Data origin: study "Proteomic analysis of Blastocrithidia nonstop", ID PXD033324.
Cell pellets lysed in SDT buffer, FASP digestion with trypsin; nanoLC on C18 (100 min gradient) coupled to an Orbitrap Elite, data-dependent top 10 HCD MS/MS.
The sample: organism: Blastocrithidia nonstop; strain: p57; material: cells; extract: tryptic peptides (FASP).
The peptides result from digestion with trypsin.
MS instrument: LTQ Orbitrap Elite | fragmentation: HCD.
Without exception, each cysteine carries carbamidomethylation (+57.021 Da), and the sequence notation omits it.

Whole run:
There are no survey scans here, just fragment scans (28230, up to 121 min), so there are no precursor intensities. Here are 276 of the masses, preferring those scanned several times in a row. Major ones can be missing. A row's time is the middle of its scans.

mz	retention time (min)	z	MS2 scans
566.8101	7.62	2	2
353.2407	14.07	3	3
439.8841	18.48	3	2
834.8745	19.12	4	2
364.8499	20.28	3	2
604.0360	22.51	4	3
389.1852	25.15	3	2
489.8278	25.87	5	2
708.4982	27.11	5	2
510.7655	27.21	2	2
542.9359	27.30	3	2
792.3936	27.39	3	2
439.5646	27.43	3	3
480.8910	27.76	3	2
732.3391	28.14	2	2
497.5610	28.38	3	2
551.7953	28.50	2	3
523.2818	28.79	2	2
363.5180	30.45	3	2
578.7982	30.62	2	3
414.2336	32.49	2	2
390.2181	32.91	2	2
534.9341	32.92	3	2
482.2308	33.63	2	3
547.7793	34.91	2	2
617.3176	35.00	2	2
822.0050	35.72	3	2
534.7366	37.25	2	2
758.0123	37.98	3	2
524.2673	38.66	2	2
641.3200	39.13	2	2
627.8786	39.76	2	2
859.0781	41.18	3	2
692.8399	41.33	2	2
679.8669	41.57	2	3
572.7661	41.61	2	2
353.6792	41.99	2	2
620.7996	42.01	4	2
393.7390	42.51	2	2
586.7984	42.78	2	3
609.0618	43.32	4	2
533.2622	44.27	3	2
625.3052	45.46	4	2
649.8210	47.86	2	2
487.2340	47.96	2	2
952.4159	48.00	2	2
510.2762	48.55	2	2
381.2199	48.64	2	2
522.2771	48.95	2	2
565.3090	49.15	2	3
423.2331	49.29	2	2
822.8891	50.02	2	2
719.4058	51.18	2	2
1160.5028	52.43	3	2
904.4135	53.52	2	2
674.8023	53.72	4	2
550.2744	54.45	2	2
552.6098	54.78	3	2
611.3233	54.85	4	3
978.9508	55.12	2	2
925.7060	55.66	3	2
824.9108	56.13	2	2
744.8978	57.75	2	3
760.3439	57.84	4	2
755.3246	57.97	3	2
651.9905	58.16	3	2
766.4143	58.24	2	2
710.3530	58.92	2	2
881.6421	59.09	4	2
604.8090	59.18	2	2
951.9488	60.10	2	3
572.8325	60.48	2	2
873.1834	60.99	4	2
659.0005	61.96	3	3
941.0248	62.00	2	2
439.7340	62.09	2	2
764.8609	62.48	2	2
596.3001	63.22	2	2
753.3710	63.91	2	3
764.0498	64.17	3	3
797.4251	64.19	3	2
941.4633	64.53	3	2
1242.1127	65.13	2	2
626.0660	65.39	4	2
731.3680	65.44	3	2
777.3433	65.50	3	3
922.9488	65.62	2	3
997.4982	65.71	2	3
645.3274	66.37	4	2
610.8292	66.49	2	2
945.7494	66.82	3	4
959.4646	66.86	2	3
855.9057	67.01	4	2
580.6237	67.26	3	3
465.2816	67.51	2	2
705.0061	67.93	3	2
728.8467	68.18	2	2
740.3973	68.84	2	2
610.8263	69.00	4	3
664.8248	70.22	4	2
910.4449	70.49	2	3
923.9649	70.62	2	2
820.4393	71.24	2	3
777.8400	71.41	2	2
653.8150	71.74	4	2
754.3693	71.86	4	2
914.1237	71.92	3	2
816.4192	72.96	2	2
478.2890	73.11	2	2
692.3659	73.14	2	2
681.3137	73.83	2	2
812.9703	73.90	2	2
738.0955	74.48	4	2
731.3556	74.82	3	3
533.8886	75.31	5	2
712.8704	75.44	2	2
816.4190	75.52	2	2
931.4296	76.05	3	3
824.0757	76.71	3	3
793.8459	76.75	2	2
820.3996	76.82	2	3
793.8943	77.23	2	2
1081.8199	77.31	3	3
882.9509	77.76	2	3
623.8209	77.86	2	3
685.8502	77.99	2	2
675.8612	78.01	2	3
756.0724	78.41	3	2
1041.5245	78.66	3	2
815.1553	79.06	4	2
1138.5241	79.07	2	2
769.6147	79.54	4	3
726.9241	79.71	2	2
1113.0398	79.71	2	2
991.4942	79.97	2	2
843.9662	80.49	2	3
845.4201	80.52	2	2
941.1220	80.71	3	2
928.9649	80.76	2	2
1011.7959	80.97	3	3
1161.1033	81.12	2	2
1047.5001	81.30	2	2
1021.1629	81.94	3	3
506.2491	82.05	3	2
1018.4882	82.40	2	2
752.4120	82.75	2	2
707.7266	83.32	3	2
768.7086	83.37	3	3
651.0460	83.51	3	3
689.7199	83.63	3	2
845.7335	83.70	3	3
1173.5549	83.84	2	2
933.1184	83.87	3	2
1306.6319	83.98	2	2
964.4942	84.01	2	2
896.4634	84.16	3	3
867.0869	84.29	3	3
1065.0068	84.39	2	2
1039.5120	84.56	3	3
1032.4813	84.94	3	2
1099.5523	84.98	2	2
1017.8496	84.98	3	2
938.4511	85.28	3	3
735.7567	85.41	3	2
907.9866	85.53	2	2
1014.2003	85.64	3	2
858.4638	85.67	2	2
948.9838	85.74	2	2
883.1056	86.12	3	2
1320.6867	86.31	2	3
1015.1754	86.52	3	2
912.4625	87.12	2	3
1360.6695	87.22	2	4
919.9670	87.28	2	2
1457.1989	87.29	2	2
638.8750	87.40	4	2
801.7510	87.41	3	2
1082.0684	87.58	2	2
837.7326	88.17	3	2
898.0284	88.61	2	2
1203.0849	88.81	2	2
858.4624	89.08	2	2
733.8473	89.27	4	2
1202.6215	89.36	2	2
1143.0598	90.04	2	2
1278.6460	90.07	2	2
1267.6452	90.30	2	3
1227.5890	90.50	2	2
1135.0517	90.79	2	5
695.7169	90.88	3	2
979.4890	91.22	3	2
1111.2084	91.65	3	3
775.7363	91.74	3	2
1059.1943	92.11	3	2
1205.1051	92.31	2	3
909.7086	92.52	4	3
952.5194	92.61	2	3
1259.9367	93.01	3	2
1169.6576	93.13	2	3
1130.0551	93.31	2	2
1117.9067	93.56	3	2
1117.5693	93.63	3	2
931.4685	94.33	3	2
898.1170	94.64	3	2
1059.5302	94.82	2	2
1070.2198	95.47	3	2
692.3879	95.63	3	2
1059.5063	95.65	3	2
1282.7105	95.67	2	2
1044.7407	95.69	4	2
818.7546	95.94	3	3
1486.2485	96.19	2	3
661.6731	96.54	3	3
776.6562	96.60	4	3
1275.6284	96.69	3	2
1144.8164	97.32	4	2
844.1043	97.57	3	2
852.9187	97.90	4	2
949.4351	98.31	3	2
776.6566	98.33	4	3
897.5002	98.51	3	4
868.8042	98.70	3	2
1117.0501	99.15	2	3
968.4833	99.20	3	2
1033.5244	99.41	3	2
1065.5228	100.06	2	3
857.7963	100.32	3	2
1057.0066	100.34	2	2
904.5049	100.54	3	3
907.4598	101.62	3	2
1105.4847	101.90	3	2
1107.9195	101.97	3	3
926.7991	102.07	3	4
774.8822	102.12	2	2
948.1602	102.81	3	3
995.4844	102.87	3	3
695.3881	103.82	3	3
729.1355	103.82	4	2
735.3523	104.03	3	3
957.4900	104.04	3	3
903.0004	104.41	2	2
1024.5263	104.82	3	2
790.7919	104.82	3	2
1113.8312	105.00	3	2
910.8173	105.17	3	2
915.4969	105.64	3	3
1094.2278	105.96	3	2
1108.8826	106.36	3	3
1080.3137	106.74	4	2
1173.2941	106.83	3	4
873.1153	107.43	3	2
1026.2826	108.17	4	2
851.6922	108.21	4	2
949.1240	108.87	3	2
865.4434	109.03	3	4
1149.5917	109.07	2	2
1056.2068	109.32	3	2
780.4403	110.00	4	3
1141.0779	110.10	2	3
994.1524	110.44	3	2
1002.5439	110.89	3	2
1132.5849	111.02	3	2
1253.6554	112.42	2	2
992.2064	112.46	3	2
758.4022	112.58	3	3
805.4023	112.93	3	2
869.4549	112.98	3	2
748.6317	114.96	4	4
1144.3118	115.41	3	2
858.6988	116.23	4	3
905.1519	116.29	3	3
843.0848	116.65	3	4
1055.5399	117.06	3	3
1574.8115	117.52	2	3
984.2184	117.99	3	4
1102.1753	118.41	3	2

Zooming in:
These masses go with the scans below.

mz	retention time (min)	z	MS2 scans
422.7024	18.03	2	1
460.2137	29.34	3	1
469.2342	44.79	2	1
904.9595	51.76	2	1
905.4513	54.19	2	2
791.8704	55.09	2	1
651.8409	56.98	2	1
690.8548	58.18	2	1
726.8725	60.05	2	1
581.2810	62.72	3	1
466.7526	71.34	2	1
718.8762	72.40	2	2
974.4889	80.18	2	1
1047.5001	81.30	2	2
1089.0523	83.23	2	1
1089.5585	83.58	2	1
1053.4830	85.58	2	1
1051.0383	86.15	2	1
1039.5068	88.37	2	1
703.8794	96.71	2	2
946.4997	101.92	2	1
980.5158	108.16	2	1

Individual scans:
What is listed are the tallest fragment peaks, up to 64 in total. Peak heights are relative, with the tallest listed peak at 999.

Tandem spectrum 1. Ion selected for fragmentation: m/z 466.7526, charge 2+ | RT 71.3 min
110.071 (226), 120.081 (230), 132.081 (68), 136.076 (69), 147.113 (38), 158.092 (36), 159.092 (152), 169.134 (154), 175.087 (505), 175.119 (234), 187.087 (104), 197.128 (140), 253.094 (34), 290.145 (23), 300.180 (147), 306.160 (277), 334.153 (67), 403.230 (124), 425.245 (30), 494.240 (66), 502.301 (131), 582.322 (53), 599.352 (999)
Peak labels:
m/z 175.119: y1 +R
m/z 290.145: y2 +D
m/z 403.230: y3 +L
m/z 502.301: y4 +V
m/z 599.352: y5 +P
m/z 300.180: y5++
m/z 334.153: b2 +FW
m/z 158.092: y1-NH3
m/z 582.322: y5-NH3
m/z 306.160: a2
m/z 169.134: int(PV-CO)
m/z 197.128: int(PV)
m/z 120.081: Imm-F
m/z 159.092: Imm-W
Candidate: FWPVLDR
Assignment confidence: 0.90

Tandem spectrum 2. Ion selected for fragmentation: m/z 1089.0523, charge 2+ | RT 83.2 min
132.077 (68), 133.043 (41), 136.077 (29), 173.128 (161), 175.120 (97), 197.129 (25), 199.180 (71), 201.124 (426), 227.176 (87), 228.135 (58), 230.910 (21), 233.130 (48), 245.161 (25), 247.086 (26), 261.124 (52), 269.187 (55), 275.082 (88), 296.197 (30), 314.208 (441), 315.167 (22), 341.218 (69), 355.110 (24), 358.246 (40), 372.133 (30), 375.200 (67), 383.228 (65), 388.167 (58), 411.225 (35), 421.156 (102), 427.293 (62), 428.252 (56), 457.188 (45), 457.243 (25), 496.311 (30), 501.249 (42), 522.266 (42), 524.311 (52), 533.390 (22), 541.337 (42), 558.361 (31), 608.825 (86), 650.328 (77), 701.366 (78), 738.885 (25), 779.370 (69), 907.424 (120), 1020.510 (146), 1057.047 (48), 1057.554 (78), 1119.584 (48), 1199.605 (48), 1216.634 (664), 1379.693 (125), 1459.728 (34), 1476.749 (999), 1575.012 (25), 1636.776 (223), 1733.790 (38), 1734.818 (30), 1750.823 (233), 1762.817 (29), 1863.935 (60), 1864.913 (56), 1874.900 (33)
Peak labels:
m/z 175.120: y1 +R
m/z 375.200: y3 +AE
m/z 522.266: y4 +F
m/z 650.328: y5 +Q
m/z 779.370: y6 +E
m/z 907.424: y7 +Q
m/z 1020.510: y8 +L
m/z 1119.584: y9 +V
m/z 1216.634: y10 +P
m/z 608.825: y10++
m/z 1379.693: y11 +Y
m/z 1476.749: y12 +P
m/z 738.885: y12++
m/z 1636.776: y13 +C
m/z 1750.823: y14 +N
m/z 201.124: b2 +SL
m/z 314.208: b3 +L
m/z 427.293: b4 +L
m/z 541.337: b5 +N
m/z 701.366: b6 +C
m/z 1199.605: y10-NH3
m/z 1459.728: y12-NH3
m/z 1733.790: y14-NH3
m/z 296.197: b3-H2O
m/z 524.311: b5-NH3
m/z 173.128: a2
m/z 197.129: int(PV)
m/z 199.180: int(LL-CO)
m/z 227.176: int(LL)
m/z 228.135: int(LN)
m/z 233.130: int(PY-CO)
m/z 247.086: int(NC-CO)
m/z 261.124: int(PY)
m/z 275.082: int(NC)
m/z 341.218: int(LLN)
m/z 372.133: int(NCP)
m/z 388.167: int(LNC)
m/z 421.156: int(CPY)
m/z 457.243: int(PYPV)
m/z 501.249: int(LLNC)
m/z 133.043: Imm-C(cam)
m/z 136.077: Imm-Y
Candidate: SLLLNCPYPVLQEQFAER
Assignment confidence: 0.99

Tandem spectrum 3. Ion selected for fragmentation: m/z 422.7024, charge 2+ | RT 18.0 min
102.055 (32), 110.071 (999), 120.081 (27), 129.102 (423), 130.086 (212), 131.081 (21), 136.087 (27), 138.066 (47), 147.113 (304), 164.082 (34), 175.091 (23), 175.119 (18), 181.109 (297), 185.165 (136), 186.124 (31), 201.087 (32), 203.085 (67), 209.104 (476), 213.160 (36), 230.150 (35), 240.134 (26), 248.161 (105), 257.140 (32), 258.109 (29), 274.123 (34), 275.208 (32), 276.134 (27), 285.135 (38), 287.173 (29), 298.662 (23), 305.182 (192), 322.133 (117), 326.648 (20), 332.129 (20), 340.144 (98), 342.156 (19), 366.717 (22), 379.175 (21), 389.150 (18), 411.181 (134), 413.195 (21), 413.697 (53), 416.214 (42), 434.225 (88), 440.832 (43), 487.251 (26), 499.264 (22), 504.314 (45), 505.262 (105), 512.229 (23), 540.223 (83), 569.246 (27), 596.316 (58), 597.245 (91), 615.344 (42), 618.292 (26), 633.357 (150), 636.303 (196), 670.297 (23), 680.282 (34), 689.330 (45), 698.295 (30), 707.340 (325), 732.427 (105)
Peak labels:
m/z 147.113: y1 +K
m/z 248.161: y2 +T
m/z 305.182: y3 +G
m/z 434.225: y4 +E
m/z 505.262: y5 +A
m/z 636.303: y6 +M
m/z 707.340: y7 +A
m/z 209.104: b2 +HA
m/z 340.144: b3 +M
m/z 411.181: b4 +A
m/z 540.223: b5 +E
m/z 597.245: b6 +G
m/z 698.295: b7 +T
m/z 129.102: y1-H2O
m/z 130.086: y1-NH3
m/z 230.150: y2-H2O
m/z 287.173: y3-H2O
m/z 416.214: y4-H2O
m/z 487.251: y5-H2O
m/z 618.292: y6-H2O
m/z 689.330: y7-H2O
m/z 322.133: b3-H2O
m/z 680.282: b7-H2O
m/z 181.109: a2
m/z 512.229: a5
m/z 670.297: a7
m/z 413.697: parent-H2O++
m/z 175.091: int(AM-CO)
m/z 201.087: int(AE)
m/z 203.085: int(AM)
m/z 258.109: int(AEG)
m/z 274.123: int(AMA)
m/z 332.129: int(MAE)
m/z 389.150: int(MAEG)
m/z 102.055: Imm-E
m/z 110.071: Imm-H
Candidate: HAMAEGTK
Assignment confidence: 0.99

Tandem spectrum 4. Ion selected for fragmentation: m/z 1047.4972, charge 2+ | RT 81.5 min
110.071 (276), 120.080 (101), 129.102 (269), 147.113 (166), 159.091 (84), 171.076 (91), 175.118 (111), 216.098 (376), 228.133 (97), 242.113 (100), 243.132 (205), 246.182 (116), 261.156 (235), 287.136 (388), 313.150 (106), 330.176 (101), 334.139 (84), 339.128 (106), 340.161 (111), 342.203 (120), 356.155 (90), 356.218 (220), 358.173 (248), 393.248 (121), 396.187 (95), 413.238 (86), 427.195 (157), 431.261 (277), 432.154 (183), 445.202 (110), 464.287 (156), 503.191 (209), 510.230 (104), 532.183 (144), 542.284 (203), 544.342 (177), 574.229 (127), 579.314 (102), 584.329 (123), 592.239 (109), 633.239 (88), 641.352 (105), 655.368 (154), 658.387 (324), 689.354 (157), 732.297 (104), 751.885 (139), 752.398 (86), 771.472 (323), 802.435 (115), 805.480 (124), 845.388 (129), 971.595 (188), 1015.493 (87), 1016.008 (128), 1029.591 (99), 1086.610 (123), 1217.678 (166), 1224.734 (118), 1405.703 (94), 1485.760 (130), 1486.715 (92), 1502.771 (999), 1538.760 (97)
Peak labels:
m/z 147.113: y1 +K
m/z 261.156: y2 +N
m/z 431.261: y4 +GL
m/z 544.342: y5 +L
m/z 658.387: y6 +N
m/z 771.472: y7 +L
m/z 971.595: y9 +TV
m/z 1086.610: y10 +D
m/z 1405.703: y13 +GMM
m/z 1502.771: y14 +P
m/z 751.885: y14++
m/z 216.098: b3 +SGA
m/z 287.136: b4 +A
m/z 358.173: b5 +A
m/z 445.202: b6 +S
m/z 592.239: b7 +M[Oxidation]
m/z 129.102: y1-H2O
m/z 641.352: y6-NH3
m/z 1485.760: y14-NH3
m/z 340.161: b5-H2O
m/z 427.195: b6-H2O
m/z 574.229: b7-H2O
m/z 330.176: a5
m/z 228.133: int(LN)
m/z 633.239: int(PGMMDT)
Candidate: SGAAASM[Oxidation]PGMMDTVLNLGLNK
Assignment confidence: 0.90

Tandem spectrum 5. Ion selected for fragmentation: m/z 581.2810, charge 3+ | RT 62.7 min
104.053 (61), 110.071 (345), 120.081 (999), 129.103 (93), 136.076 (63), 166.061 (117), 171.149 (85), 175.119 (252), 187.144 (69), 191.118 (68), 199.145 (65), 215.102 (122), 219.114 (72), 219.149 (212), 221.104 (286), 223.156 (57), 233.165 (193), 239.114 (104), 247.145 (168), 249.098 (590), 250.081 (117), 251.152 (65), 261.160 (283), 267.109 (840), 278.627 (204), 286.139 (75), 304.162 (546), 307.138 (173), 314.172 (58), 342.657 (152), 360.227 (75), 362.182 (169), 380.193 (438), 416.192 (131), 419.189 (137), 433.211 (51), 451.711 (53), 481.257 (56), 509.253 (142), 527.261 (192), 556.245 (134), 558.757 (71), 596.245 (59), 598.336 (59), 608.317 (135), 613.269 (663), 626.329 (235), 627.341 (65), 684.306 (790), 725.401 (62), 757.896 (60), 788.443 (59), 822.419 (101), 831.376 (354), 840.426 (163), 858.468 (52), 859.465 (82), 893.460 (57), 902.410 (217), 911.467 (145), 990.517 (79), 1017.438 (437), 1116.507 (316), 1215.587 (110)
Peak labels:
m/z 175.119: y1 +R
m/z 304.162: y2 +E
m/z 419.189: y3 +D
m/z 556.245: y4 +H
m/z 278.627: y4++
m/z 613.269: y5 +G
m/z 307.138: y5++
m/z 684.306: y6 +A
m/z 342.657: y6++
m/z 831.376: y7 +F
m/z 416.192: y7++
m/z 902.410: y8 +A
m/z 451.711: y8++
m/z 1017.438: y9 +D
m/z 1116.507: y10 +V
m/z 558.757: y10++
m/z 1215.587: y11 +V
m/z 267.109: b2 +EH
m/z 380.193: b3 +L
m/z 527.261: b4 +F
m/z 626.329: b5 +V
m/z 725.401: b6 +V
m/z 840.426: b7 +D
m/z 911.467: b8 +A
m/z 596.245: y5-NH3
m/z 249.098: b2-H2O
m/z 362.182: b3-H2O
m/z 509.253: b4-H2O
m/z 608.317: b5-H2O
m/z 822.419: b7-H2O
m/z 893.460: b8-H2O
m/z 239.114: a2
m/z 598.336: a5
m/z 171.149: int(VV-CO)
m/z 191.118: int(AF-CO)
m/z 199.145: int(VV)
m/z 215.102: int(VD)
m/z 219.114: int(AF)
m/z 219.149: int(FV-CO)
m/z 223.156: int(HL-CO)
m/z 233.165: int(LF-CO)
m/z 247.145: int(FV)
m/z 251.152: int(HL)
m/z 261.160: int(LF)
m/z 286.139: int(VDA)
m/z 314.172: int(VVD)
m/z 360.227: int(LFV)
m/z 433.211: int(VDAF)
m/z 110.071: Imm-H
m/z 120.081: Imm-F
Candidate: EHLFVVDAFAGHDER
Assignment confidence: 0.99

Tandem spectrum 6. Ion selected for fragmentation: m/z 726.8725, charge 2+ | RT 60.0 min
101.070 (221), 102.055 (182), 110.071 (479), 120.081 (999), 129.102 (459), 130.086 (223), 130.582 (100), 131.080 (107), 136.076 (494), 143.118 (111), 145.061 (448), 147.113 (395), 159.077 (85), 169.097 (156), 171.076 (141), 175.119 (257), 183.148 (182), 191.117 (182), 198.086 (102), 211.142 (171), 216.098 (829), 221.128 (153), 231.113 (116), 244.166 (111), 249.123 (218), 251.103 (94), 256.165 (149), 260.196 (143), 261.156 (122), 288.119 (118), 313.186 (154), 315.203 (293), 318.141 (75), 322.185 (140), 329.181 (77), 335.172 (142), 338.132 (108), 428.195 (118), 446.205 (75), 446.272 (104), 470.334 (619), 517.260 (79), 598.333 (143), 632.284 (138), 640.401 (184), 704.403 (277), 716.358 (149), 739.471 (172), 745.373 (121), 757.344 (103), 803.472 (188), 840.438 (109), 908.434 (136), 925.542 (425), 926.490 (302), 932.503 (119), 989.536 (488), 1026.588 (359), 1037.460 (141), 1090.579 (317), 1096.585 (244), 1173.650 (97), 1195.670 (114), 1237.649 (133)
Peak labels:
m/z 147.113: y1 +K
m/z 260.196: y2 +L
m/z 470.334: y4 +PI
m/z 704.403: y6 +SM[Oxidation]
m/z 803.472: y7 +V
m/z 932.503: y8 +E
m/z 989.536: y9 +G
m/z 1090.579: y10 +T
m/z 1237.649: y11 +F
m/z 145.061: b2 +SG
m/z 216.098: b3 +A
m/z 129.102: y1-H2O
m/z 130.086: y1-NH3
m/z 640.401: y6-CH4SO
m/z 739.471: y7-CH4SO
m/z 925.542: y9-CH4SO
m/z 1026.588: y10-CH4SO
m/z 1173.650: y11-CH4SO
m/z 198.086: b3-H2O
m/z 446.205: b5-H2O
m/z 288.119: int(TGE)
m/z 102.055: Imm-E
m/z 120.081: Imm-F
Candidate: SGAFTGEVSM[Oxidation]PILK
Assignment confidence: 0.99

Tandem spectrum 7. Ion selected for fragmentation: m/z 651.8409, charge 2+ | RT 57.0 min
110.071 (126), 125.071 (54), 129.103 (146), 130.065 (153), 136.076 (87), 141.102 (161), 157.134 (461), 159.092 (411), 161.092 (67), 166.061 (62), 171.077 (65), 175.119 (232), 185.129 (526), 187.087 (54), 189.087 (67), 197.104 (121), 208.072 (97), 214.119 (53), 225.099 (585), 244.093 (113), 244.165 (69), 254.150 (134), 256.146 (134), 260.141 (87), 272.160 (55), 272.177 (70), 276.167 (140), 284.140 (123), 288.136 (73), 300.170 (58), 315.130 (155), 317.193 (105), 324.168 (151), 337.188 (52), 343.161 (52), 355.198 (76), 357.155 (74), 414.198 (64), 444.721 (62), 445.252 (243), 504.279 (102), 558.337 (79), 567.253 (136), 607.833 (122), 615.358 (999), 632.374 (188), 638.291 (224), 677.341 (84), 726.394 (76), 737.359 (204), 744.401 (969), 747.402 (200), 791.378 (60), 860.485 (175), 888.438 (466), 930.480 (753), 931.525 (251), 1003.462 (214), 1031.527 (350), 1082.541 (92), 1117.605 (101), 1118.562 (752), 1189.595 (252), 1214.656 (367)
Peak labels:
m/z 175.119: y1 +R
m/z 317.193: y3 +AA
m/z 445.252: y4 +Q
m/z 558.337: y5 +I
m/z 615.358: y6 +G
m/z 744.401: y7 +E
m/z 930.480: y8 +W
m/z 1031.527: y9 +T
m/z 1118.562: y10 +S
m/z 1189.595: y11 +A
m/z 185.129: b2 +LA
m/z 272.160: b3 +S
m/z 300.170: y3-NH3
m/z 726.394: y7-H2O
m/z 254.150: b3-H2O
m/z 355.198: b4-H2O
m/z 157.134: a2
m/z 244.165: a3
m/z 161.092: int(ST-CO)
m/z 171.077: int(ST-H2O)
m/z 189.087: int(ST)
m/z 260.141: int(TW-CO)
m/z 288.136: int(TW)
m/z 159.092: Imm-W
Candidate: LASTWEGIQAAR
Assignment confidence: 0.99

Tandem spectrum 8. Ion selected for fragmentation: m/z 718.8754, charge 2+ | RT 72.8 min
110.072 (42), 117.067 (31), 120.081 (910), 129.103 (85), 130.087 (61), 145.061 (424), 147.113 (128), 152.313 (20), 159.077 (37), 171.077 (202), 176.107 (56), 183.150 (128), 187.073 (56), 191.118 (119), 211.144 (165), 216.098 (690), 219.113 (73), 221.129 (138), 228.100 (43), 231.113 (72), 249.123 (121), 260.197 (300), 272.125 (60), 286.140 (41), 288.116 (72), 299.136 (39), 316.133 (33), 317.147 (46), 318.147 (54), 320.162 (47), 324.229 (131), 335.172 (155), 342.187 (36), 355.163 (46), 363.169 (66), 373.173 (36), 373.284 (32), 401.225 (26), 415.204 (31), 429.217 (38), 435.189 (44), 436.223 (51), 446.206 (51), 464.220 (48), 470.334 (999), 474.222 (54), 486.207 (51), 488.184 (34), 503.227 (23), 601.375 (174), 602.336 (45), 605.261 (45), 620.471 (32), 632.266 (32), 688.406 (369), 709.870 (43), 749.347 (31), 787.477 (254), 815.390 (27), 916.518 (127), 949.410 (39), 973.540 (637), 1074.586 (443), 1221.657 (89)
Relative to scan 6, this peptide measures about 15.99 Da lighter. Recurring here: that scan's b2, b3, y1, y2 and y4. Shifted by that mass: scan 6's y6 to 688.406, y7 to 787.477, y8 to 916.518, y9 to 973.540, y10 to 1074.586.
Peak labels:
m/z 147.113: y1 +K
m/z 260.197: y2 +L
m/z 373.284: y3 +I
m/z 470.334: y4 +P
m/z 601.375: y5 +M
m/z 688.406: y6 +S
m/z 787.477: y7 +V
m/z 916.518: y8 +E
m/z 973.540: y9 +G
m/z 1074.586: y10 +T
m/z 1221.657: y11 +F
m/z 145.061: b2 +SG
m/z 216.098: b3 +A
m/z 363.169: b4 +F
m/z 464.220: b5 +T
m/z 749.347: b8 +GEV
m/z 129.103: y1-H2O
m/z 130.087: y1-NH3
m/z 446.206: b5-H2O
m/z 503.227: b6-H2O
m/z 632.266: b7-H2O
m/z 949.410: b10-H2O
m/z 117.067: a2
m/z 335.172: a4
m/z 436.223: a5
m/z 709.870: parent-H2O++
m/z 159.077: int(TG)
m/z 183.150: int(PI-CO)
m/z 187.073: int(GE)
m/z 191.118: int(AF-CO)
m/z 211.144: int(PI)
m/z 219.113: int(AF)
m/z 221.129: int(FT-CO)
m/z 231.113: int(FT-H2O)
m/z 249.123: int(FT)
m/z 286.140: int(GEV)
m/z 316.133: int(SMP)
m/z 318.147: int(VSM)
m/z 320.162: int(AFT)
m/z 324.229: int(PIL)
m/z 342.187: int(MPI)
m/z 373.173: int(GEVS)
m/z 415.204: int(VSMP)
m/z 429.217: int(SMPI)
m/z 435.189: int(FTGE)
m/z 120.081: Imm-F
Candidate: SGAFTGEVSMPILK
Assignment confidence: 0.99

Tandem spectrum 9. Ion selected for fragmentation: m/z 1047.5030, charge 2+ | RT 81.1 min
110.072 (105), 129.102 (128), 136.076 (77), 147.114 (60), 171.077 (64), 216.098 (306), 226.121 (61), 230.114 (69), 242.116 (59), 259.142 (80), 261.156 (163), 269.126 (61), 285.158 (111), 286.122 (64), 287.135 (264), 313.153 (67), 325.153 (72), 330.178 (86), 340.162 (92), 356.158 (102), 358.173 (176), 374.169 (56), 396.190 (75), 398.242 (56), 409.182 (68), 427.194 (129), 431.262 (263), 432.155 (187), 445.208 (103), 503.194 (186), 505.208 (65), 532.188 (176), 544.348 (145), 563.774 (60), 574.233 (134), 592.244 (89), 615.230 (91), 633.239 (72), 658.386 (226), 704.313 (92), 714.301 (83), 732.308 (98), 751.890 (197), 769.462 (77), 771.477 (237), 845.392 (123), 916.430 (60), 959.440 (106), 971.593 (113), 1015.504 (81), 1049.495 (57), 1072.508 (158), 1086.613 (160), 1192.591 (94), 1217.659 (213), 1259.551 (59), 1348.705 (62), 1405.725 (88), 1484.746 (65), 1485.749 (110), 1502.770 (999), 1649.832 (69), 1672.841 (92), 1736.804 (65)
The same precursor as scan 4 and at about the same time. The peaks in common include scan 4's y5, y6, y7, y9, y10, y13, y14 and y14++.
Peak labels:
m/z 147.114: y1 +K
m/z 261.156: y2 +N
m/z 431.262: y4 +GL
m/z 544.348: y5 +L
m/z 658.386: y6 +N
m/z 771.477: y7 +L
m/z 971.593: y9 +TV
m/z 1086.613: y10 +D
m/z 1217.659: y11 +M
m/z 1348.705: y12 +M
m/z 1405.725: y13 +G
m/z 1502.770: y14 +P
m/z 751.890: y14++
m/z 1649.832: y15 +M[Oxidation]
m/z 216.098: b3 +SGA
m/z 287.135: b4 +A
m/z 358.173: b5 +A
m/z 445.208: b6 +S
m/z 592.244: b7 +M[Oxidation]
m/z 129.102: y1-H2O
m/z 1484.746: y14-H2O
m/z 1485.749: y14-NH3
m/z 1672.841: y16-CH4SO
m/z 269.126: b4-H2O
m/z 340.162: b5-H2O
m/z 427.194: b6-H2O
m/z 574.233: b7-H2O
m/z 1259.551: b14-CH4SO
m/z 259.142: a4
m/z 330.178: a5
m/z 1015.504: parent-CH4SO++
m/z 230.114: int(AAS)
m/z 285.158: int(NLG)
m/z 286.122: int(PGM)
m/z 398.242: int(LNLG)
m/z 532.188: int(PGMMD)
m/z 633.239: int(PGMMDT)
Candidate: SGAAASM[Oxidation]PGMMDTVLNLGLNK
Assignment confidence: 0.99

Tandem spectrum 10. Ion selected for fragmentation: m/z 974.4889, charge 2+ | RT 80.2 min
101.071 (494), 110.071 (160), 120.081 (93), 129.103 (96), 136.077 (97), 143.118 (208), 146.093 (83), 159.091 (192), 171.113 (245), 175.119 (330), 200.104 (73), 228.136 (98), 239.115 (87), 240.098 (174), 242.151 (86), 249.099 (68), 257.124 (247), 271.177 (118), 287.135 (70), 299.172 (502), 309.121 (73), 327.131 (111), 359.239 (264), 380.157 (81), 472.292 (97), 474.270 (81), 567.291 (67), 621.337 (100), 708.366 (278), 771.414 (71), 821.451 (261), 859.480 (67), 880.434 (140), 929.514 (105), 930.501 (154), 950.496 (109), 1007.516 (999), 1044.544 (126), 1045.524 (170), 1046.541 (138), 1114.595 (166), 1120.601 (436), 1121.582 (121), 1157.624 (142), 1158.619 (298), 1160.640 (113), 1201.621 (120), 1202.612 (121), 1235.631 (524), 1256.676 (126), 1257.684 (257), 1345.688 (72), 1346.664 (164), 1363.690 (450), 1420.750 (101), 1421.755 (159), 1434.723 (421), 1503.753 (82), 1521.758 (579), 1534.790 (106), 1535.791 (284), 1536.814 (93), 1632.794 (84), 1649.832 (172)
Peak labels:
m/z 175.119: y1 +R
m/z 359.239: y3 +AI
m/z 474.270: y4 +D
m/z 621.337: y5 +F
m/z 708.366: y6 +S
m/z 821.451: y7 +I
m/z 950.496: y8 +E
m/z 1007.516: y9 +G
m/z 1120.601: y10 +I
m/z 1235.631: y11 +D
m/z 1363.690: y12 +Q
m/z 1434.723: y13 +A
m/z 1521.758: y14 +S
m/z 171.113: b2 +GL
m/z 299.172: b3 +Q
m/z 1345.688: y12-H2O
m/z 1346.664: y12-NH3
m/z 1503.753: y14-H2O
m/z 1632.794: y15-NH3
m/z 880.434: y16-H2O++
m/z 567.291: b6-H2O
m/z 143.118: a2
m/z 271.177: a3
m/z 200.104: int(AQ)
m/z 242.151: int(LQ)
m/z 257.124: int(QQ)
m/z 287.135: int(QSA)
m/z 101.071: Imm-Q
m/z 120.081: Imm-F
Candidate: GLQQSAQDIGEISFDAIR
Assignment confidence: 0.99

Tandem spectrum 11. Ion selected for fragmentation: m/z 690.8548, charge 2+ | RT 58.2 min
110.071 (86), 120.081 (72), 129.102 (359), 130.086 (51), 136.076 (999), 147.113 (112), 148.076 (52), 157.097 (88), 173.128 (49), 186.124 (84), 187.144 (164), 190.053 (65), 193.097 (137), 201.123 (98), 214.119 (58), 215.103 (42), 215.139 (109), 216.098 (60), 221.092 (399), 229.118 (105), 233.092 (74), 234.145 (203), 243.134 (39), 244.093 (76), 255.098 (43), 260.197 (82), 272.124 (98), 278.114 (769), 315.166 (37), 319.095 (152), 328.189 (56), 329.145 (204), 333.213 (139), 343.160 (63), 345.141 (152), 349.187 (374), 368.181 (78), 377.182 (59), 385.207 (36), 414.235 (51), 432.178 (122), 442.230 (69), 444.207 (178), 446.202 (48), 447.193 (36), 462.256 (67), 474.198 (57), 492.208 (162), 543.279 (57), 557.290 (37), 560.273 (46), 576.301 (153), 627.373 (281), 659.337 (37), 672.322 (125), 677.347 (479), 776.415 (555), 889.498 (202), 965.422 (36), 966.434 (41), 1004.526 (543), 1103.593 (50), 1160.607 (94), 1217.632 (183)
Peak labels:
m/z 147.113: y1 +K
m/z 234.145: y2 +S
m/z 333.213: y3 +V
m/z 462.256: y4 +E
m/z 576.301: y5 +N
m/z 677.347: y6 +T
m/z 776.415: y7 +V
m/z 889.498: y8 +I
m/z 1004.526: y9 +D
m/z 1103.593: y10 +V
m/z 1160.607: y11 +G
m/z 1217.632: y12 +G
m/z 221.092: b2 +YG
m/z 278.114: b3 +G
m/z 377.182: b4 +V
m/z 492.208: b5 +D
m/z 129.102: y1-H2O
m/z 130.086: y1-NH3
m/z 659.337: y6-H2O
m/z 474.198: b5-H2O
m/z 193.097: a2
m/z 349.187: a4
m/z 157.097: int(GV)
m/z 173.128: int(VT-CO)
m/z 201.123: int(VT)
m/z 214.119: int(GGV)
m/z 215.103: int(VD)
m/z 216.098: int(TN)
m/z 229.118: int(DI)
m/z 244.093: int(NE)
m/z 272.124: int(GVD)
m/z 315.166: int(VTN)
m/z 328.189: int(VDI)
m/z 329.145: int(GGVD)
m/z 343.160: int(NEV)
m/z 345.141: int(TNE)
m/z 385.207: int(GVDI)
m/z 444.207: int(VTNE)
m/z 136.076: Imm-Y
Candidate: YGGVDIVTNEVSK
Assignment confidence: 0.99

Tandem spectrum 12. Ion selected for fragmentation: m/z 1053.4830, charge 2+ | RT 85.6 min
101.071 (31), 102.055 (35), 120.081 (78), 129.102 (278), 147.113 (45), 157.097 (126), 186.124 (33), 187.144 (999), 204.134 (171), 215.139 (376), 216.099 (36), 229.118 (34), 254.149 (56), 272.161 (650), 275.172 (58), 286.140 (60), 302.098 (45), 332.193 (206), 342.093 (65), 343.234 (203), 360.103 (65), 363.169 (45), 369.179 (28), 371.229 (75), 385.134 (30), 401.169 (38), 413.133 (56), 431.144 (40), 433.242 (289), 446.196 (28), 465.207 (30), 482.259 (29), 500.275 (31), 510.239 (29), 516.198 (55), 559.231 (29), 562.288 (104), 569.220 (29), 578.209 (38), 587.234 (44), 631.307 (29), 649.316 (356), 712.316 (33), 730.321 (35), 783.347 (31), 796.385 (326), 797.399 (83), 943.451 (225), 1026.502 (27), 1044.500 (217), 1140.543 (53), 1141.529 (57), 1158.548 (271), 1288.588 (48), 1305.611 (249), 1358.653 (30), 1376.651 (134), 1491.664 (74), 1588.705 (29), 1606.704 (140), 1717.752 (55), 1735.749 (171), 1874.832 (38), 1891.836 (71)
Peak labels:
m/z 147.113: y1 +K
m/z 204.134: y2 +G
m/z 275.172: y3 +A
m/z 332.193: y4 +G
m/z 433.242: y5 +T
m/z 562.288: y6 +E
m/z 649.316: y7 +S
m/z 796.385: y8 +F
m/z 943.451: y9 +F
m/z 1044.500: y10 +T
m/z 1158.548: y11 +N
m/z 1305.611: y12 +F
m/z 1376.651: y13 +A
m/z 1491.664: y14 +D
m/z 1606.704: y15 +D
m/z 1735.749: y16 +E
m/z 1891.836: y18 +GV
m/z 215.139: b2 +TI
m/z 272.161: b3 +G
m/z 371.229: b4 +V
m/z 500.275: b5 +E
m/z 730.321: b7 +DD
m/z 129.102: y1-H2O
m/z 186.124: y2-H2O
m/z 631.307: y7-H2O
m/z 1140.543: y11-H2O
m/z 1288.588: y12-NH3
m/z 1588.705: y15-H2O
m/z 254.149: b3-H2O
m/z 482.259: b5-H2O
m/z 712.316: b7-H2O
m/z 783.347: b8-H2O
m/z 187.144: a2
m/z 343.234: a4
m/z 157.097: int(GV)
m/z 216.099: int(NT)
m/z 229.118: int(VE)
m/z 286.140: int(GVE)
m/z 302.098: int(DDA)
m/z 342.093: int(EDD-H2O)
m/z 360.103: int(EDD)
m/z 363.169: int(FNT)
m/z 401.169: int(GVED)
m/z 431.144: int(EDDA)
m/z 510.239: int(FNTF)
m/z 102.055: Imm-E
m/z 120.081: Imm-F
Candidate: TIGVEDDAFNTFFSETGAGK
Assignment confidence: 0.99

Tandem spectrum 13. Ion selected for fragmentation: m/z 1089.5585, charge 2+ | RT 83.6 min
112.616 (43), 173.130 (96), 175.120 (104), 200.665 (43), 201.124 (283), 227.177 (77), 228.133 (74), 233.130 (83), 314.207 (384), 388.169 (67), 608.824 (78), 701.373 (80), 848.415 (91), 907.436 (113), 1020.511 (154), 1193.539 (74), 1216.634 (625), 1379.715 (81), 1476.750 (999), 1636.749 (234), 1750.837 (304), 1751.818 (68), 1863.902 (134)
Peak labels:
m/z 175.120: y1 +R
m/z 907.436: y7
m/z 1020.511: y8 +L
m/z 1216.634: y10 +PV
m/z 608.824: y10++
m/z 1379.715: y11 +Y
m/z 1476.750: y12 +P
m/z 1636.749: y13 +C
m/z 1750.837: y14 +N
m/z 1863.902: y15 +L
m/z 201.124: b2 +SL
m/z 314.207: b3 +L
m/z 701.373: b6 +LNC
m/z 173.130: a2
m/z 227.177: int(LL)
m/z 228.133: int(LN)
Candidate: SLLLNCPYPVLQEQFAER with an M+1 precursor
Assignment confidence: 0.99

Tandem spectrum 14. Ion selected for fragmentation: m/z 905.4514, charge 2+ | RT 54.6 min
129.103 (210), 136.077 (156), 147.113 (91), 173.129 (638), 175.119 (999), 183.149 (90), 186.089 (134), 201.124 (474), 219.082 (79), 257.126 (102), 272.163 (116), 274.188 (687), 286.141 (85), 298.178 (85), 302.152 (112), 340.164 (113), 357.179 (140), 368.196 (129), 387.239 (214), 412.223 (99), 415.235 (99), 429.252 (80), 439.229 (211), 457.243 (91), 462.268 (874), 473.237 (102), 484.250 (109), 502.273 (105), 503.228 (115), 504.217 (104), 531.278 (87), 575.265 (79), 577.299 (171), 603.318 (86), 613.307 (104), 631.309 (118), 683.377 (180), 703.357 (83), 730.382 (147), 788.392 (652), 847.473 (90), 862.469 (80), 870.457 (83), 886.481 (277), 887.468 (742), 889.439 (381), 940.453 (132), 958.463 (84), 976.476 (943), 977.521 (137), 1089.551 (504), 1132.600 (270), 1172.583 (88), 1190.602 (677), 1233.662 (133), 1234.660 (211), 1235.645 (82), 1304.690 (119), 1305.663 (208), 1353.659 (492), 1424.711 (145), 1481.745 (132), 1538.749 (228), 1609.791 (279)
Peak labels:
m/z 175.119: y1 +R
m/z 274.188: y2 +V
m/z 462.268: y4 +ST
m/z 577.299: y5 +N[Deamidated]
m/z 788.392: y7 +PN
m/z 889.439: y8 +T
m/z 976.476: y9 +S
m/z 1089.551: y10 +L
m/z 1190.602: y11 +T
m/z 1353.659: y12 +Y
m/z 1424.711: y13 +A
m/z 1481.745: y14 +G
m/z 1538.749: y15 +G
m/z 1609.791: y16 +A
m/z 201.124: b2 +TV
m/z 272.163: b3 +A
m/z 457.243: b6 +GGA
m/z 958.463: y9-H2O
m/z 1172.583: y11-H2O
m/z 368.196: b5-H2O
m/z 439.229: b6-H2O
m/z 173.129: a2
m/z 186.089: int(AGG)
m/z 257.126: int(AGGA)
m/z 286.141: int(STP)
m/z 136.077: Imm-Y
Candidate: TVAGGAYTLSTPNN[Deamidated]STVR
Assignment confidence: 0.98

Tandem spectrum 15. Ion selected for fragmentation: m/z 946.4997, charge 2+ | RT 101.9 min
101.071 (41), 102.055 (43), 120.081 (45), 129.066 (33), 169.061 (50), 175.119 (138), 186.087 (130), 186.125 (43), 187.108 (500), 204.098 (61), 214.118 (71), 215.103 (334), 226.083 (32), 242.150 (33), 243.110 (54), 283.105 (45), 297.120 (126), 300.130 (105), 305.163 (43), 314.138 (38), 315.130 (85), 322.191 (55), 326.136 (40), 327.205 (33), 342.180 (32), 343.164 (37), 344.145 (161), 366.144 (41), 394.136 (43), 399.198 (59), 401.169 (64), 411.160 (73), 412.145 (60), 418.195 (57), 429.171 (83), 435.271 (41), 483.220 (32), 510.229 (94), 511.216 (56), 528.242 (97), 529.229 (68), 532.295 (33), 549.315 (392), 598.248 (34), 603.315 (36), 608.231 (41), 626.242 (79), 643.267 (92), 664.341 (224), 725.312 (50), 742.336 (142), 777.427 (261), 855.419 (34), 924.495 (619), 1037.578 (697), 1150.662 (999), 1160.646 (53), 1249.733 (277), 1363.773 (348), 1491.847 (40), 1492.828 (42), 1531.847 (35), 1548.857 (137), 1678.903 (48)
Peak labels:
m/z 175.119: y1 +R
m/z 322.191: y2 +F
m/z 435.271: y3 +I
m/z 549.315: y4 +N
m/z 664.341: y5 +D
m/z 777.427: y6 +I
m/z 924.495: y7 +F
m/z 1037.578: y8 +L
m/z 1150.662: y9 +L
m/z 1249.733: y10 +V
m/z 1363.773: y11 +N
m/z 1491.847: y12 +Q
m/z 1548.857: y13 +G
m/z 215.103: b2 +DV
m/z 344.145: b3 +E
m/z 401.169: b4 +G
m/z 529.229: b5 +Q
m/z 643.267: b6 +N
m/z 742.336: b7 +V
m/z 855.419: b8 +L
m/z 305.163: y2-NH3
m/z 326.136: b3-H2O
m/z 511.216: b5-H2O
m/z 626.242: b6-NH3
m/z 725.312: b7-NH3
m/z 187.108: a2
m/z 186.087: int(GQ)
m/z 186.125: int(NV-CO)
m/z 214.118: int(NV)
m/z 243.110: int(QN)
m/z 297.120: int(EGQ-H2O)
m/z 300.130: int(GQN)
m/z 315.130: int(EGQ)
m/z 327.205: int(NVL)
m/z 342.180: int(QNV)
m/z 343.164: int(IDN)
m/z 399.198: int(GQNV)
m/z 429.171: int(EGQN)
m/z 101.071: Imm-Q
m/z 102.055: Imm-E
m/z 120.081: Imm-F
Candidate: DVEGQNVLLFIDNIFR
Assignment confidence: 0.99

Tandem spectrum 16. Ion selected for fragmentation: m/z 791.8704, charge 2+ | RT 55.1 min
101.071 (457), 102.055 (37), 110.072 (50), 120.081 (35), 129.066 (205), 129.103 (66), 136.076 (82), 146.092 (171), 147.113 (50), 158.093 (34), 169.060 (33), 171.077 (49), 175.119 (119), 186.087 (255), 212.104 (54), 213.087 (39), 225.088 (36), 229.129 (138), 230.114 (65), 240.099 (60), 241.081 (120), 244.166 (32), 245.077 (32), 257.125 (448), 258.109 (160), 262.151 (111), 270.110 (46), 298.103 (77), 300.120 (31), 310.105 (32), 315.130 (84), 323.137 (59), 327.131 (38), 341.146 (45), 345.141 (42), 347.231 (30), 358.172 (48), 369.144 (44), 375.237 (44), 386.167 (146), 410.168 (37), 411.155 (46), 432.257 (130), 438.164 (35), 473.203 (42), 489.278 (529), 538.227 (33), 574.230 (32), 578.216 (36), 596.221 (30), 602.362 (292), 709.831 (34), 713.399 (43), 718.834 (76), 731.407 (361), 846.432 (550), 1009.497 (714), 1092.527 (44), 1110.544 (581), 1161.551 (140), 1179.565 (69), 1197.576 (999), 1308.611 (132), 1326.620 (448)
Peak labels:
m/z 175.119: y1 +R
m/z 262.151: y2 +S
m/z 375.237: y3 +L
m/z 432.257: y4 +G
m/z 489.278: y5 +G
m/z 602.362: y6 +I
m/z 731.407: y7 +E
m/z 846.432: y8 +D
m/z 1009.497: y9 +Y
m/z 1110.544: y10 +T
m/z 1197.576: y11 +S
m/z 1326.620: y12 +E
m/z 129.066: b2 +AG
m/z 257.125: b3 +Q
m/z 386.167: b4 +E
m/z 473.203: b5 +S
m/z 158.093: y1-NH3
m/z 713.399: y7-H2O
m/z 1092.527: y10-H2O
m/z 1179.565: y11-H2O
m/z 1308.611: y12-H2O
m/z 718.834: y13-H2O++
m/z 240.099: b3-NH3
m/z 369.144: b4-NH3
m/z 101.071: a2
m/z 229.129: a3
m/z 358.172: a4
m/z 186.087: int(GQ)
m/z 230.114: int(QE-CO)
m/z 245.077: int(DE)
m/z 258.109: int(QE)
m/z 315.130: int(GQE)
m/z 327.131: int(QES-H2O)
m/z 345.141: int(QES)
m/z 102.055: Imm-E
m/z 136.076: Imm-Y
Candidate: AGQESTYDEIGGLSR
Assignment confidence: 0.99

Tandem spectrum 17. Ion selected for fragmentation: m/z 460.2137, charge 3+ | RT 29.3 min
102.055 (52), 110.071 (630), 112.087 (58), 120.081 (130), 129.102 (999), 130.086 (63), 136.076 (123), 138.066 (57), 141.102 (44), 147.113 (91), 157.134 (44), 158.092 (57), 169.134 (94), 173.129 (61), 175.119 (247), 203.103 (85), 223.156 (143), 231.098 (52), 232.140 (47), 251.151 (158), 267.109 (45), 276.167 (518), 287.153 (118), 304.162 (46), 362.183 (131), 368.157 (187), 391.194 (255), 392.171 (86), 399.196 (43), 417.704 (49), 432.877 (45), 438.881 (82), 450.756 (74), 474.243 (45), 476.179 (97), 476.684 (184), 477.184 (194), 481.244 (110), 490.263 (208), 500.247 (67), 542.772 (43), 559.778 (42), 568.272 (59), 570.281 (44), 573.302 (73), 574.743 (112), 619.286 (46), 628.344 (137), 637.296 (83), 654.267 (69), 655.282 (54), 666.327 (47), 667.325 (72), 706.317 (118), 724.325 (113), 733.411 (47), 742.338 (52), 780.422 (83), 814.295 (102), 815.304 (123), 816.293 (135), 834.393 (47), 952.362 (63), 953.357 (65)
Peak labels:
m/z 175.119: y1 +R
m/z 276.167: y2 +T
m/z 391.194: y3 +D
m/z 490.263: y4 +V
m/z 637.296: y5 +M[Oxidation]
m/z 724.325: y6 +S
m/z 231.098: b2 +TE
m/z 368.157: b3 +H
m/z 481.244: b4 +L
m/z 568.272: b5 +S
m/z 742.338: b7 +SS
m/z 158.092: y1-NH3
m/z 573.302: y5-CH4SO
m/z 619.286: y5-H2O
m/z 706.317: y6-H2O
m/z 834.393: y8-CH4SO
m/z 203.103: a2
m/z 438.881: parent-CH4SO+++
m/z 102.055: Imm-E
m/z 110.071: Imm-H
m/z 112.087: Imm-R-NH3
Candidate: TEHLSSSM[Oxidation]VDTR
Assignment confidence: 0.99

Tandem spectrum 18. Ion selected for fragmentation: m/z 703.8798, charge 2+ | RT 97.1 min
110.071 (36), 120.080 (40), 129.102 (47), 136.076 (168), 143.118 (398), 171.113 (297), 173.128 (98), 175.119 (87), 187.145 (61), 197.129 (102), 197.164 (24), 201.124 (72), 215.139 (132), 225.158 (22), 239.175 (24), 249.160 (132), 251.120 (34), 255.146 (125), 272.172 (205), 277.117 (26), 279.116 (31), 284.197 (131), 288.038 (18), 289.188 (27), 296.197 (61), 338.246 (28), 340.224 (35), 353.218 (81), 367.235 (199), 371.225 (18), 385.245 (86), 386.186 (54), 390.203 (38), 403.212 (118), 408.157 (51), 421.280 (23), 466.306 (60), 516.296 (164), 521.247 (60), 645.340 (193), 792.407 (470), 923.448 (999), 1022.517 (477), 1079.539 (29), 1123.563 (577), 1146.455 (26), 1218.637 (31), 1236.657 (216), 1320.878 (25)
Peak labels:
m/z 175.119: y1 +R
m/z 272.172: y2 +P
m/z 403.212: y3 +M
m/z 516.296: y4 +L
m/z 645.340: y5 +E
m/z 792.407: y6 +F
m/z 923.448: y7 +M
m/z 1022.517: y8 +V
m/z 1123.563: y9 +T
m/z 1236.657: y10 +L
m/z 171.113: b2 +GI
m/z 284.197: b3 +L
m/z 385.245: b4 +T
m/z 255.146: y2-NH3
m/z 386.186: y3-NH3
m/z 1218.637: y10-H2O
m/z 367.235: b4-H2O
m/z 466.306: b5-H2O
m/z 143.118: a2
m/z 173.128: int(TV-CO)
m/z 187.145: int(LT-CO)
m/z 197.129: int(LT-H2O)
m/z 201.124: int(TV)
m/z 215.139: int(LT)
m/z 251.120: int(MF-CO)
m/z 277.117: int(FE)
m/z 279.116: int(MF)
m/z 390.203: int(FEL)
m/z 408.157: int(MFE)
m/z 521.247: int(MFEL)
m/z 120.080: Imm-F
Candidate: GILTVMFELMPR
Assignment confidence: 0.99

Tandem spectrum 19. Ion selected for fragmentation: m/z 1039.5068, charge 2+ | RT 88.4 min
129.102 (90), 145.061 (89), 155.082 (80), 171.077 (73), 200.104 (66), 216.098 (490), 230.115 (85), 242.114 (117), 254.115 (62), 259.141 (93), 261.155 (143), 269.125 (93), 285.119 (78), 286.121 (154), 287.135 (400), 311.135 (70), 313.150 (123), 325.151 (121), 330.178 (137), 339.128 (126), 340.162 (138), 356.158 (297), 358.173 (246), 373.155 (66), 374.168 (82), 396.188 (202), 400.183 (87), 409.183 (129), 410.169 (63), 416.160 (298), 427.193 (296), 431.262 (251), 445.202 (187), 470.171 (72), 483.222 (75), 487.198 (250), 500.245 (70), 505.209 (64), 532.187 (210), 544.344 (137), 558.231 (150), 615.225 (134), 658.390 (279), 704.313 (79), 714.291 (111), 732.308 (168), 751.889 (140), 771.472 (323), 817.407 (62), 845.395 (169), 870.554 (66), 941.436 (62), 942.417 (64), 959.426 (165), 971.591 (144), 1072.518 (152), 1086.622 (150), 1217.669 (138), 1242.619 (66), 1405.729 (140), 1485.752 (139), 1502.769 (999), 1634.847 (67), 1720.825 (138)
Against scan 4, the neutral mass is about 15.98 Da lighter. Recurring here: scan 4's y5, y6, y7, y9, y10, y13, y14 and y14++.
Peak labels:
m/z 261.155: y2 +NK
m/z 431.262: y4 +GL
m/z 544.344: y5 +L
m/z 658.390: y6 +N
m/z 771.472: y7 +L
m/z 870.554: y8 +V
m/z 971.591: y9 +T
m/z 1086.622: y10 +D
m/z 1217.669: y11 +M
m/z 1405.729: y13 +GM
m/z 1502.769: y14 +P
m/z 751.889: y14++
m/z 817.407: y15++ +M
m/z 1720.825: y16 +S
m/z 145.061: b2 +SG
m/z 216.098: b3 +A
m/z 287.135: b4 +A
m/z 358.173: b5 +A
m/z 445.202: b6 +S
m/z 129.102: y1-H2O
m/z 1485.752: y14-NH3
m/z 269.125: b4-H2O
m/z 340.162: b5-H2O
m/z 427.193: b6-H2O
m/z 558.231: b7-H2O
m/z 259.141: a4
m/z 330.178: a5
m/z 155.082: int(PG)
m/z 200.104: int(GAA)
m/z 230.115: int(AAS)
m/z 286.121: int(MPG)
m/z 373.155: int(SMPG)
m/z 532.187: int(PGMMD)
Candidate: SGAAASMPGMMDTVLNLGLNK
Assignment confidence: 0.99

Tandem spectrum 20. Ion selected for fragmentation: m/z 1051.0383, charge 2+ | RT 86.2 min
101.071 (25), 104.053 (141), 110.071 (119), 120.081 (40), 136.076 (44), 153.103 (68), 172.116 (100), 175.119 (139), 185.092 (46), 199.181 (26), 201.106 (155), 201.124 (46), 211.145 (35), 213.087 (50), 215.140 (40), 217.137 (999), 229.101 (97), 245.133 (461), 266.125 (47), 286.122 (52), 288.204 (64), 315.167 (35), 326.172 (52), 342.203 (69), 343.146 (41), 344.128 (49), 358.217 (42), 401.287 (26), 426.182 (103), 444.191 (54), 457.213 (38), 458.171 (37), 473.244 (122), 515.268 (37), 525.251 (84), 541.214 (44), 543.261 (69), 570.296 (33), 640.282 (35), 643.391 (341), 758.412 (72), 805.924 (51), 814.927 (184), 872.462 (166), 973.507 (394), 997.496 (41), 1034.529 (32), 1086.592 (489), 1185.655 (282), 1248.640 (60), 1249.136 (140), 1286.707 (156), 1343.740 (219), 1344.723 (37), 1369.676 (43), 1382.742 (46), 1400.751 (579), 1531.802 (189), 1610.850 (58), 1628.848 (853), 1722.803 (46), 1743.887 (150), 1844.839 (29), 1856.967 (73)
Peak labels:
m/z 175.119: y1 +R
m/z 288.204: y2 +L
m/z 401.287: y3 +I
m/z 643.391: y6 +GNA
m/z 758.412: y7 +D
m/z 872.462: y8 +N
m/z 973.507: y9 +T
m/z 1086.592: y10 +L
m/z 1185.655: y11 +V
m/z 1286.707: y12 +T
m/z 1343.740: y13 +G
m/z 1400.751: y14 +G
m/z 1531.802: y15 +M
m/z 1628.848: y16 +P
m/z 814.927: y16++
m/z 1743.887: y17 +D
m/z 1856.967: y18 +L
m/z 245.133: b2 +MI
m/z 358.217: b3 +L
m/z 473.244: b4 +D
m/z 570.296: b5 +P
m/z 1382.742: y14-H2O
m/z 1610.850: y16-H2O
m/z 805.924: y16-H2O++
m/z 997.496: b10-H2O
m/z 217.137: a2
m/z 185.092: int(DP-CO)
m/z 201.106: int(PM-CO)
m/z 201.124: int(TV)
m/z 213.087: int(DP)
m/z 215.140: int(LT)
m/z 229.101: int(PM)
m/z 286.122: int(PMG)
m/z 315.167: int(GGTV)
m/z 326.172: int(LDP)
m/z 342.203: int(ILD)
m/z 343.146: int(PMGG)
m/z 344.128: int(DPM)
m/z 444.191: int(PMGGT)
m/z 457.213: int(LDPM)
m/z 543.261: int(PMGGTV)
m/z 104.053: Imm-M
Candidate: MILDPMGGTVLTNDGNAILR
Assignment confidence: 0.99

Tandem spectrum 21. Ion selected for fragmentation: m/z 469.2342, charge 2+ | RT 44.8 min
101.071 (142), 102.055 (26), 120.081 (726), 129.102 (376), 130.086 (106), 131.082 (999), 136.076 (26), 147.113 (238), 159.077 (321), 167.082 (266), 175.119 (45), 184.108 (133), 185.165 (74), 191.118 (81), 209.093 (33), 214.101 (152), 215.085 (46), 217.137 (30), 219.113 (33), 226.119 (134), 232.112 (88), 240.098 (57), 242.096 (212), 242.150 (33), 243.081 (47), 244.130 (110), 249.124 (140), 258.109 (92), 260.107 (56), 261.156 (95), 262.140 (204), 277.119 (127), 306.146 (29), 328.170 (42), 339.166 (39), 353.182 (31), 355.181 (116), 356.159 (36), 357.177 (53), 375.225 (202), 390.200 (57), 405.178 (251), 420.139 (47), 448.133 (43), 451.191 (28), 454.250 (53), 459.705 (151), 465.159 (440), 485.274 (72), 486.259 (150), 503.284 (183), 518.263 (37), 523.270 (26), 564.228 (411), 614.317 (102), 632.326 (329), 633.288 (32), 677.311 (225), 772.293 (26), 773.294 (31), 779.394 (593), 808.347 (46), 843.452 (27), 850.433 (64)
Peak labels:
m/z 147.113: y1 +K
m/z 262.140: y2 +D
m/z 375.225: y3 +L
m/z 503.284: y4 +Q
m/z 632.326: y5 +E
m/z 779.394: y6 +F
m/z 390.200: y6++
m/z 850.433: y7 +A
m/z 159.077: b2 +SA
m/z 306.146: b3 +F
m/z 129.102: y1-H2O
m/z 130.086: y1-NH3
m/z 244.130: y2-H2O
m/z 485.274: y4-H2O
m/z 486.259: y4-NH3
m/z 614.317: y5-H2O
m/z 131.082: a2
m/z 191.118: int(AF-CO)
m/z 219.113: int(AF)
m/z 240.098: int(EQ-H2O)
m/z 242.150: int(QL)
m/z 249.124: int(FE-CO)
m/z 258.109: int(EQ)
m/z 277.119: int(FE)
m/z 357.177: int(QLD)
m/z 405.178: int(FEQ)
m/z 518.263: int(FEQL)
m/z 101.071: Imm-Q
m/z 102.055: Imm-E
m/z 120.081: Imm-F
Candidate: SAFEQLDK
Assignment confidence: 0.99

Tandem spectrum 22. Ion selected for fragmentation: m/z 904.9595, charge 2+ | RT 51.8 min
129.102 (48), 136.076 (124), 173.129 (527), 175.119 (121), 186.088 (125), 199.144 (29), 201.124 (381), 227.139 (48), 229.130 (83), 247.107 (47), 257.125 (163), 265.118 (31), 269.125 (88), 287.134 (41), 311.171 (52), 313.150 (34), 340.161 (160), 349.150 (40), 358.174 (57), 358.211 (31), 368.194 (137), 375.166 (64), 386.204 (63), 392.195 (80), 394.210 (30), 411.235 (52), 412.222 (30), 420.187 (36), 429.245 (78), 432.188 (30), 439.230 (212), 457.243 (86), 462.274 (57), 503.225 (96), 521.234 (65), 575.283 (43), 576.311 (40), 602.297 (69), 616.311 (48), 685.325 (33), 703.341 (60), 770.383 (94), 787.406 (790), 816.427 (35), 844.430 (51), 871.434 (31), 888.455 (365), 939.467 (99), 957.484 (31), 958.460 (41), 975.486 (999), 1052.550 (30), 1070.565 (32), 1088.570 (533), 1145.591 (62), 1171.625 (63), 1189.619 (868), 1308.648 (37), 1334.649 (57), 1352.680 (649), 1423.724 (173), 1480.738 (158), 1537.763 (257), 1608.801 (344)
Relative to scan 14, this peptide measures about 0.98 Da lighter. Shared peaks include scan 14's b2, b6 and y1. Moved by the same mass: scan 14's y5 to 576.311, y7 to 787.406, y8 to 888.455, y9 to 975.486, y10 to 1088.570.
Peak labels:
m/z 175.119: y1 +R
m/z 576.311: y5
m/z 787.406: y7 +PN
m/z 888.455: y8 +T
m/z 975.486: y9 +S
m/z 1088.570: y10 +L
m/z 1189.619: y11 +T
m/z 1352.680: y12 +Y
m/z 1423.724: y13 +A
m/z 1480.738: y14 +G
m/z 1537.763: y15 +G
m/z 1608.801: y16 +A
m/z 201.124: b2 +TV
m/z 386.204: b5 +AGG
m/z 457.243: b6 +A
m/z 358.211: y3-NH3
m/z 770.383: y7-NH3
m/z 871.434: y8-NH3
m/z 957.484: y9-H2O
m/z 958.460: y9-NH3
m/z 1070.565: y10-H2O
m/z 311.171: b4-H2O
m/z 368.194: b5-H2O
m/z 439.230: b6-H2O
m/z 602.297: b7-H2O
m/z 703.341: b8-H2O
m/z 816.427: b9-H2O
m/z 173.129: a2
m/z 429.245: a6
m/z 186.088: int(AGG)
m/z 247.107: int(YT-H2O)
m/z 257.125: int(AGGA)
m/z 265.118: int(YT)
m/z 313.150: int(TPN)
m/z 349.150: int(GGAY)
m/z 136.076: Imm-Y
Candidate: TVAGGAYTLSTPNNSTVR
Assignment confidence: 0.99

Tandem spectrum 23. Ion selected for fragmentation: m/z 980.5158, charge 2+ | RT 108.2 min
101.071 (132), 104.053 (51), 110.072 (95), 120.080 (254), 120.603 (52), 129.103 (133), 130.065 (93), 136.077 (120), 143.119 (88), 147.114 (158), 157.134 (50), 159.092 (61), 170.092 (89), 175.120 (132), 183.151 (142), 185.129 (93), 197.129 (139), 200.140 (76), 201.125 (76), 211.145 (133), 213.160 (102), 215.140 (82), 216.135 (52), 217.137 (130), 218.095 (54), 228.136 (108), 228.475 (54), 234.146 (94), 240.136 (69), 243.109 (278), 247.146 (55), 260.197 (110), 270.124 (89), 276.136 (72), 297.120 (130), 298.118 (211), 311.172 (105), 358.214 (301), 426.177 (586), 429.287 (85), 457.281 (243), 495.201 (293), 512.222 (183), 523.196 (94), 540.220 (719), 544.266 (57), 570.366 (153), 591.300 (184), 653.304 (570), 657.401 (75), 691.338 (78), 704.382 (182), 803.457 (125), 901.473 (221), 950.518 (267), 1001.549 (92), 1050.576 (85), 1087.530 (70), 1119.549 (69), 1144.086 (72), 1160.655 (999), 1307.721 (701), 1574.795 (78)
Peak labels:
m/z 147.114: y1 +K
m/z 260.197: y2 +I
m/z 591.300: y5 +SED
m/z 704.382: y6 +L
m/z 803.457: y7 +V
m/z 950.518: y8 +F
m/z 1160.655: y10 +PI
m/z 1307.721: y11 +F
m/z 298.118: b2 +[Gln->pyro-Glu]-QW
m/z 426.177: b3 +Q
m/z 540.220: b4 +N
m/z 653.304: b5 +L
m/z 129.103: y1-H2O
m/z 523.196: b4-NH3
m/z 270.124: a2
m/z 512.222: a4
m/z 183.151: int(PI-CO)
m/z 200.140: int(NL-CO)
m/z 201.125: int(LS)
m/z 211.145: int(PI)
m/z 213.160: int(VL)
m/z 228.136: int(NL)
m/z 243.109: int(QN)
m/z 247.146: int(FV)
m/z 358.214: int(LFP)
m/z 457.281: int(PIFV)
m/z 570.366: int(PIFVL)
m/z 657.401: int(PIFVLS)
m/z 101.071: Imm-Q
m/z 120.080: Imm-F
m/z 159.092: Imm-W
Candidate: [Gln->pyro-Glu]-QWQNLFPIFVLSEDIK
Assignment confidence: 0.99

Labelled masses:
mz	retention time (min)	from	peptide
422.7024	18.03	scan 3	HAMAEGTK
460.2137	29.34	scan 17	TEHLSSSM[Oxidation]VDTR
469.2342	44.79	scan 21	SAFEQLDK
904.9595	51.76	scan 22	TVAGGAYTLSTPNNSTVR
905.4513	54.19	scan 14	TVAGGAYTLSTPNN[Deamidated]STVR
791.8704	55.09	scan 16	AGQESTYDEIGGLSR
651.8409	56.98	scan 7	LASTWEGIQAAR
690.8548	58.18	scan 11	YGGVDIVTNEVSK
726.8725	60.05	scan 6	SGAFTGEVSM[Oxidation]PILK
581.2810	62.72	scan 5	EHLFVVDAFAGHDER
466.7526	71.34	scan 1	FWPVLDR
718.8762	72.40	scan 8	SGAFTGEVSMPILK
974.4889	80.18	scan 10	GLQQSAQDIGEISFDAIR
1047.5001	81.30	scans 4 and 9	SGAAASM[Oxidation]PGMMDTVLNLGLNK
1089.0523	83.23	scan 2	SLLLNCPYPVLQEQFAER
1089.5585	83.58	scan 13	SLLLNCPYPVLQEQFAER with an M+1 precursor
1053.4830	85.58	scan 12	TIGVEDDAFNTFFSETGAGK
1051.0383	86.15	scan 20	MILDPMGGTVLTNDGNAILR
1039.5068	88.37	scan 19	SGAAASMPGMMDTVLNLGLNK
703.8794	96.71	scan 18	GILTVMFELMPR
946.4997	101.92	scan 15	DVEGQNVLLFIDNIFR
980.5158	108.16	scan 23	[Gln->pyro-Glu]-QWQNLFPIFVLSEDIK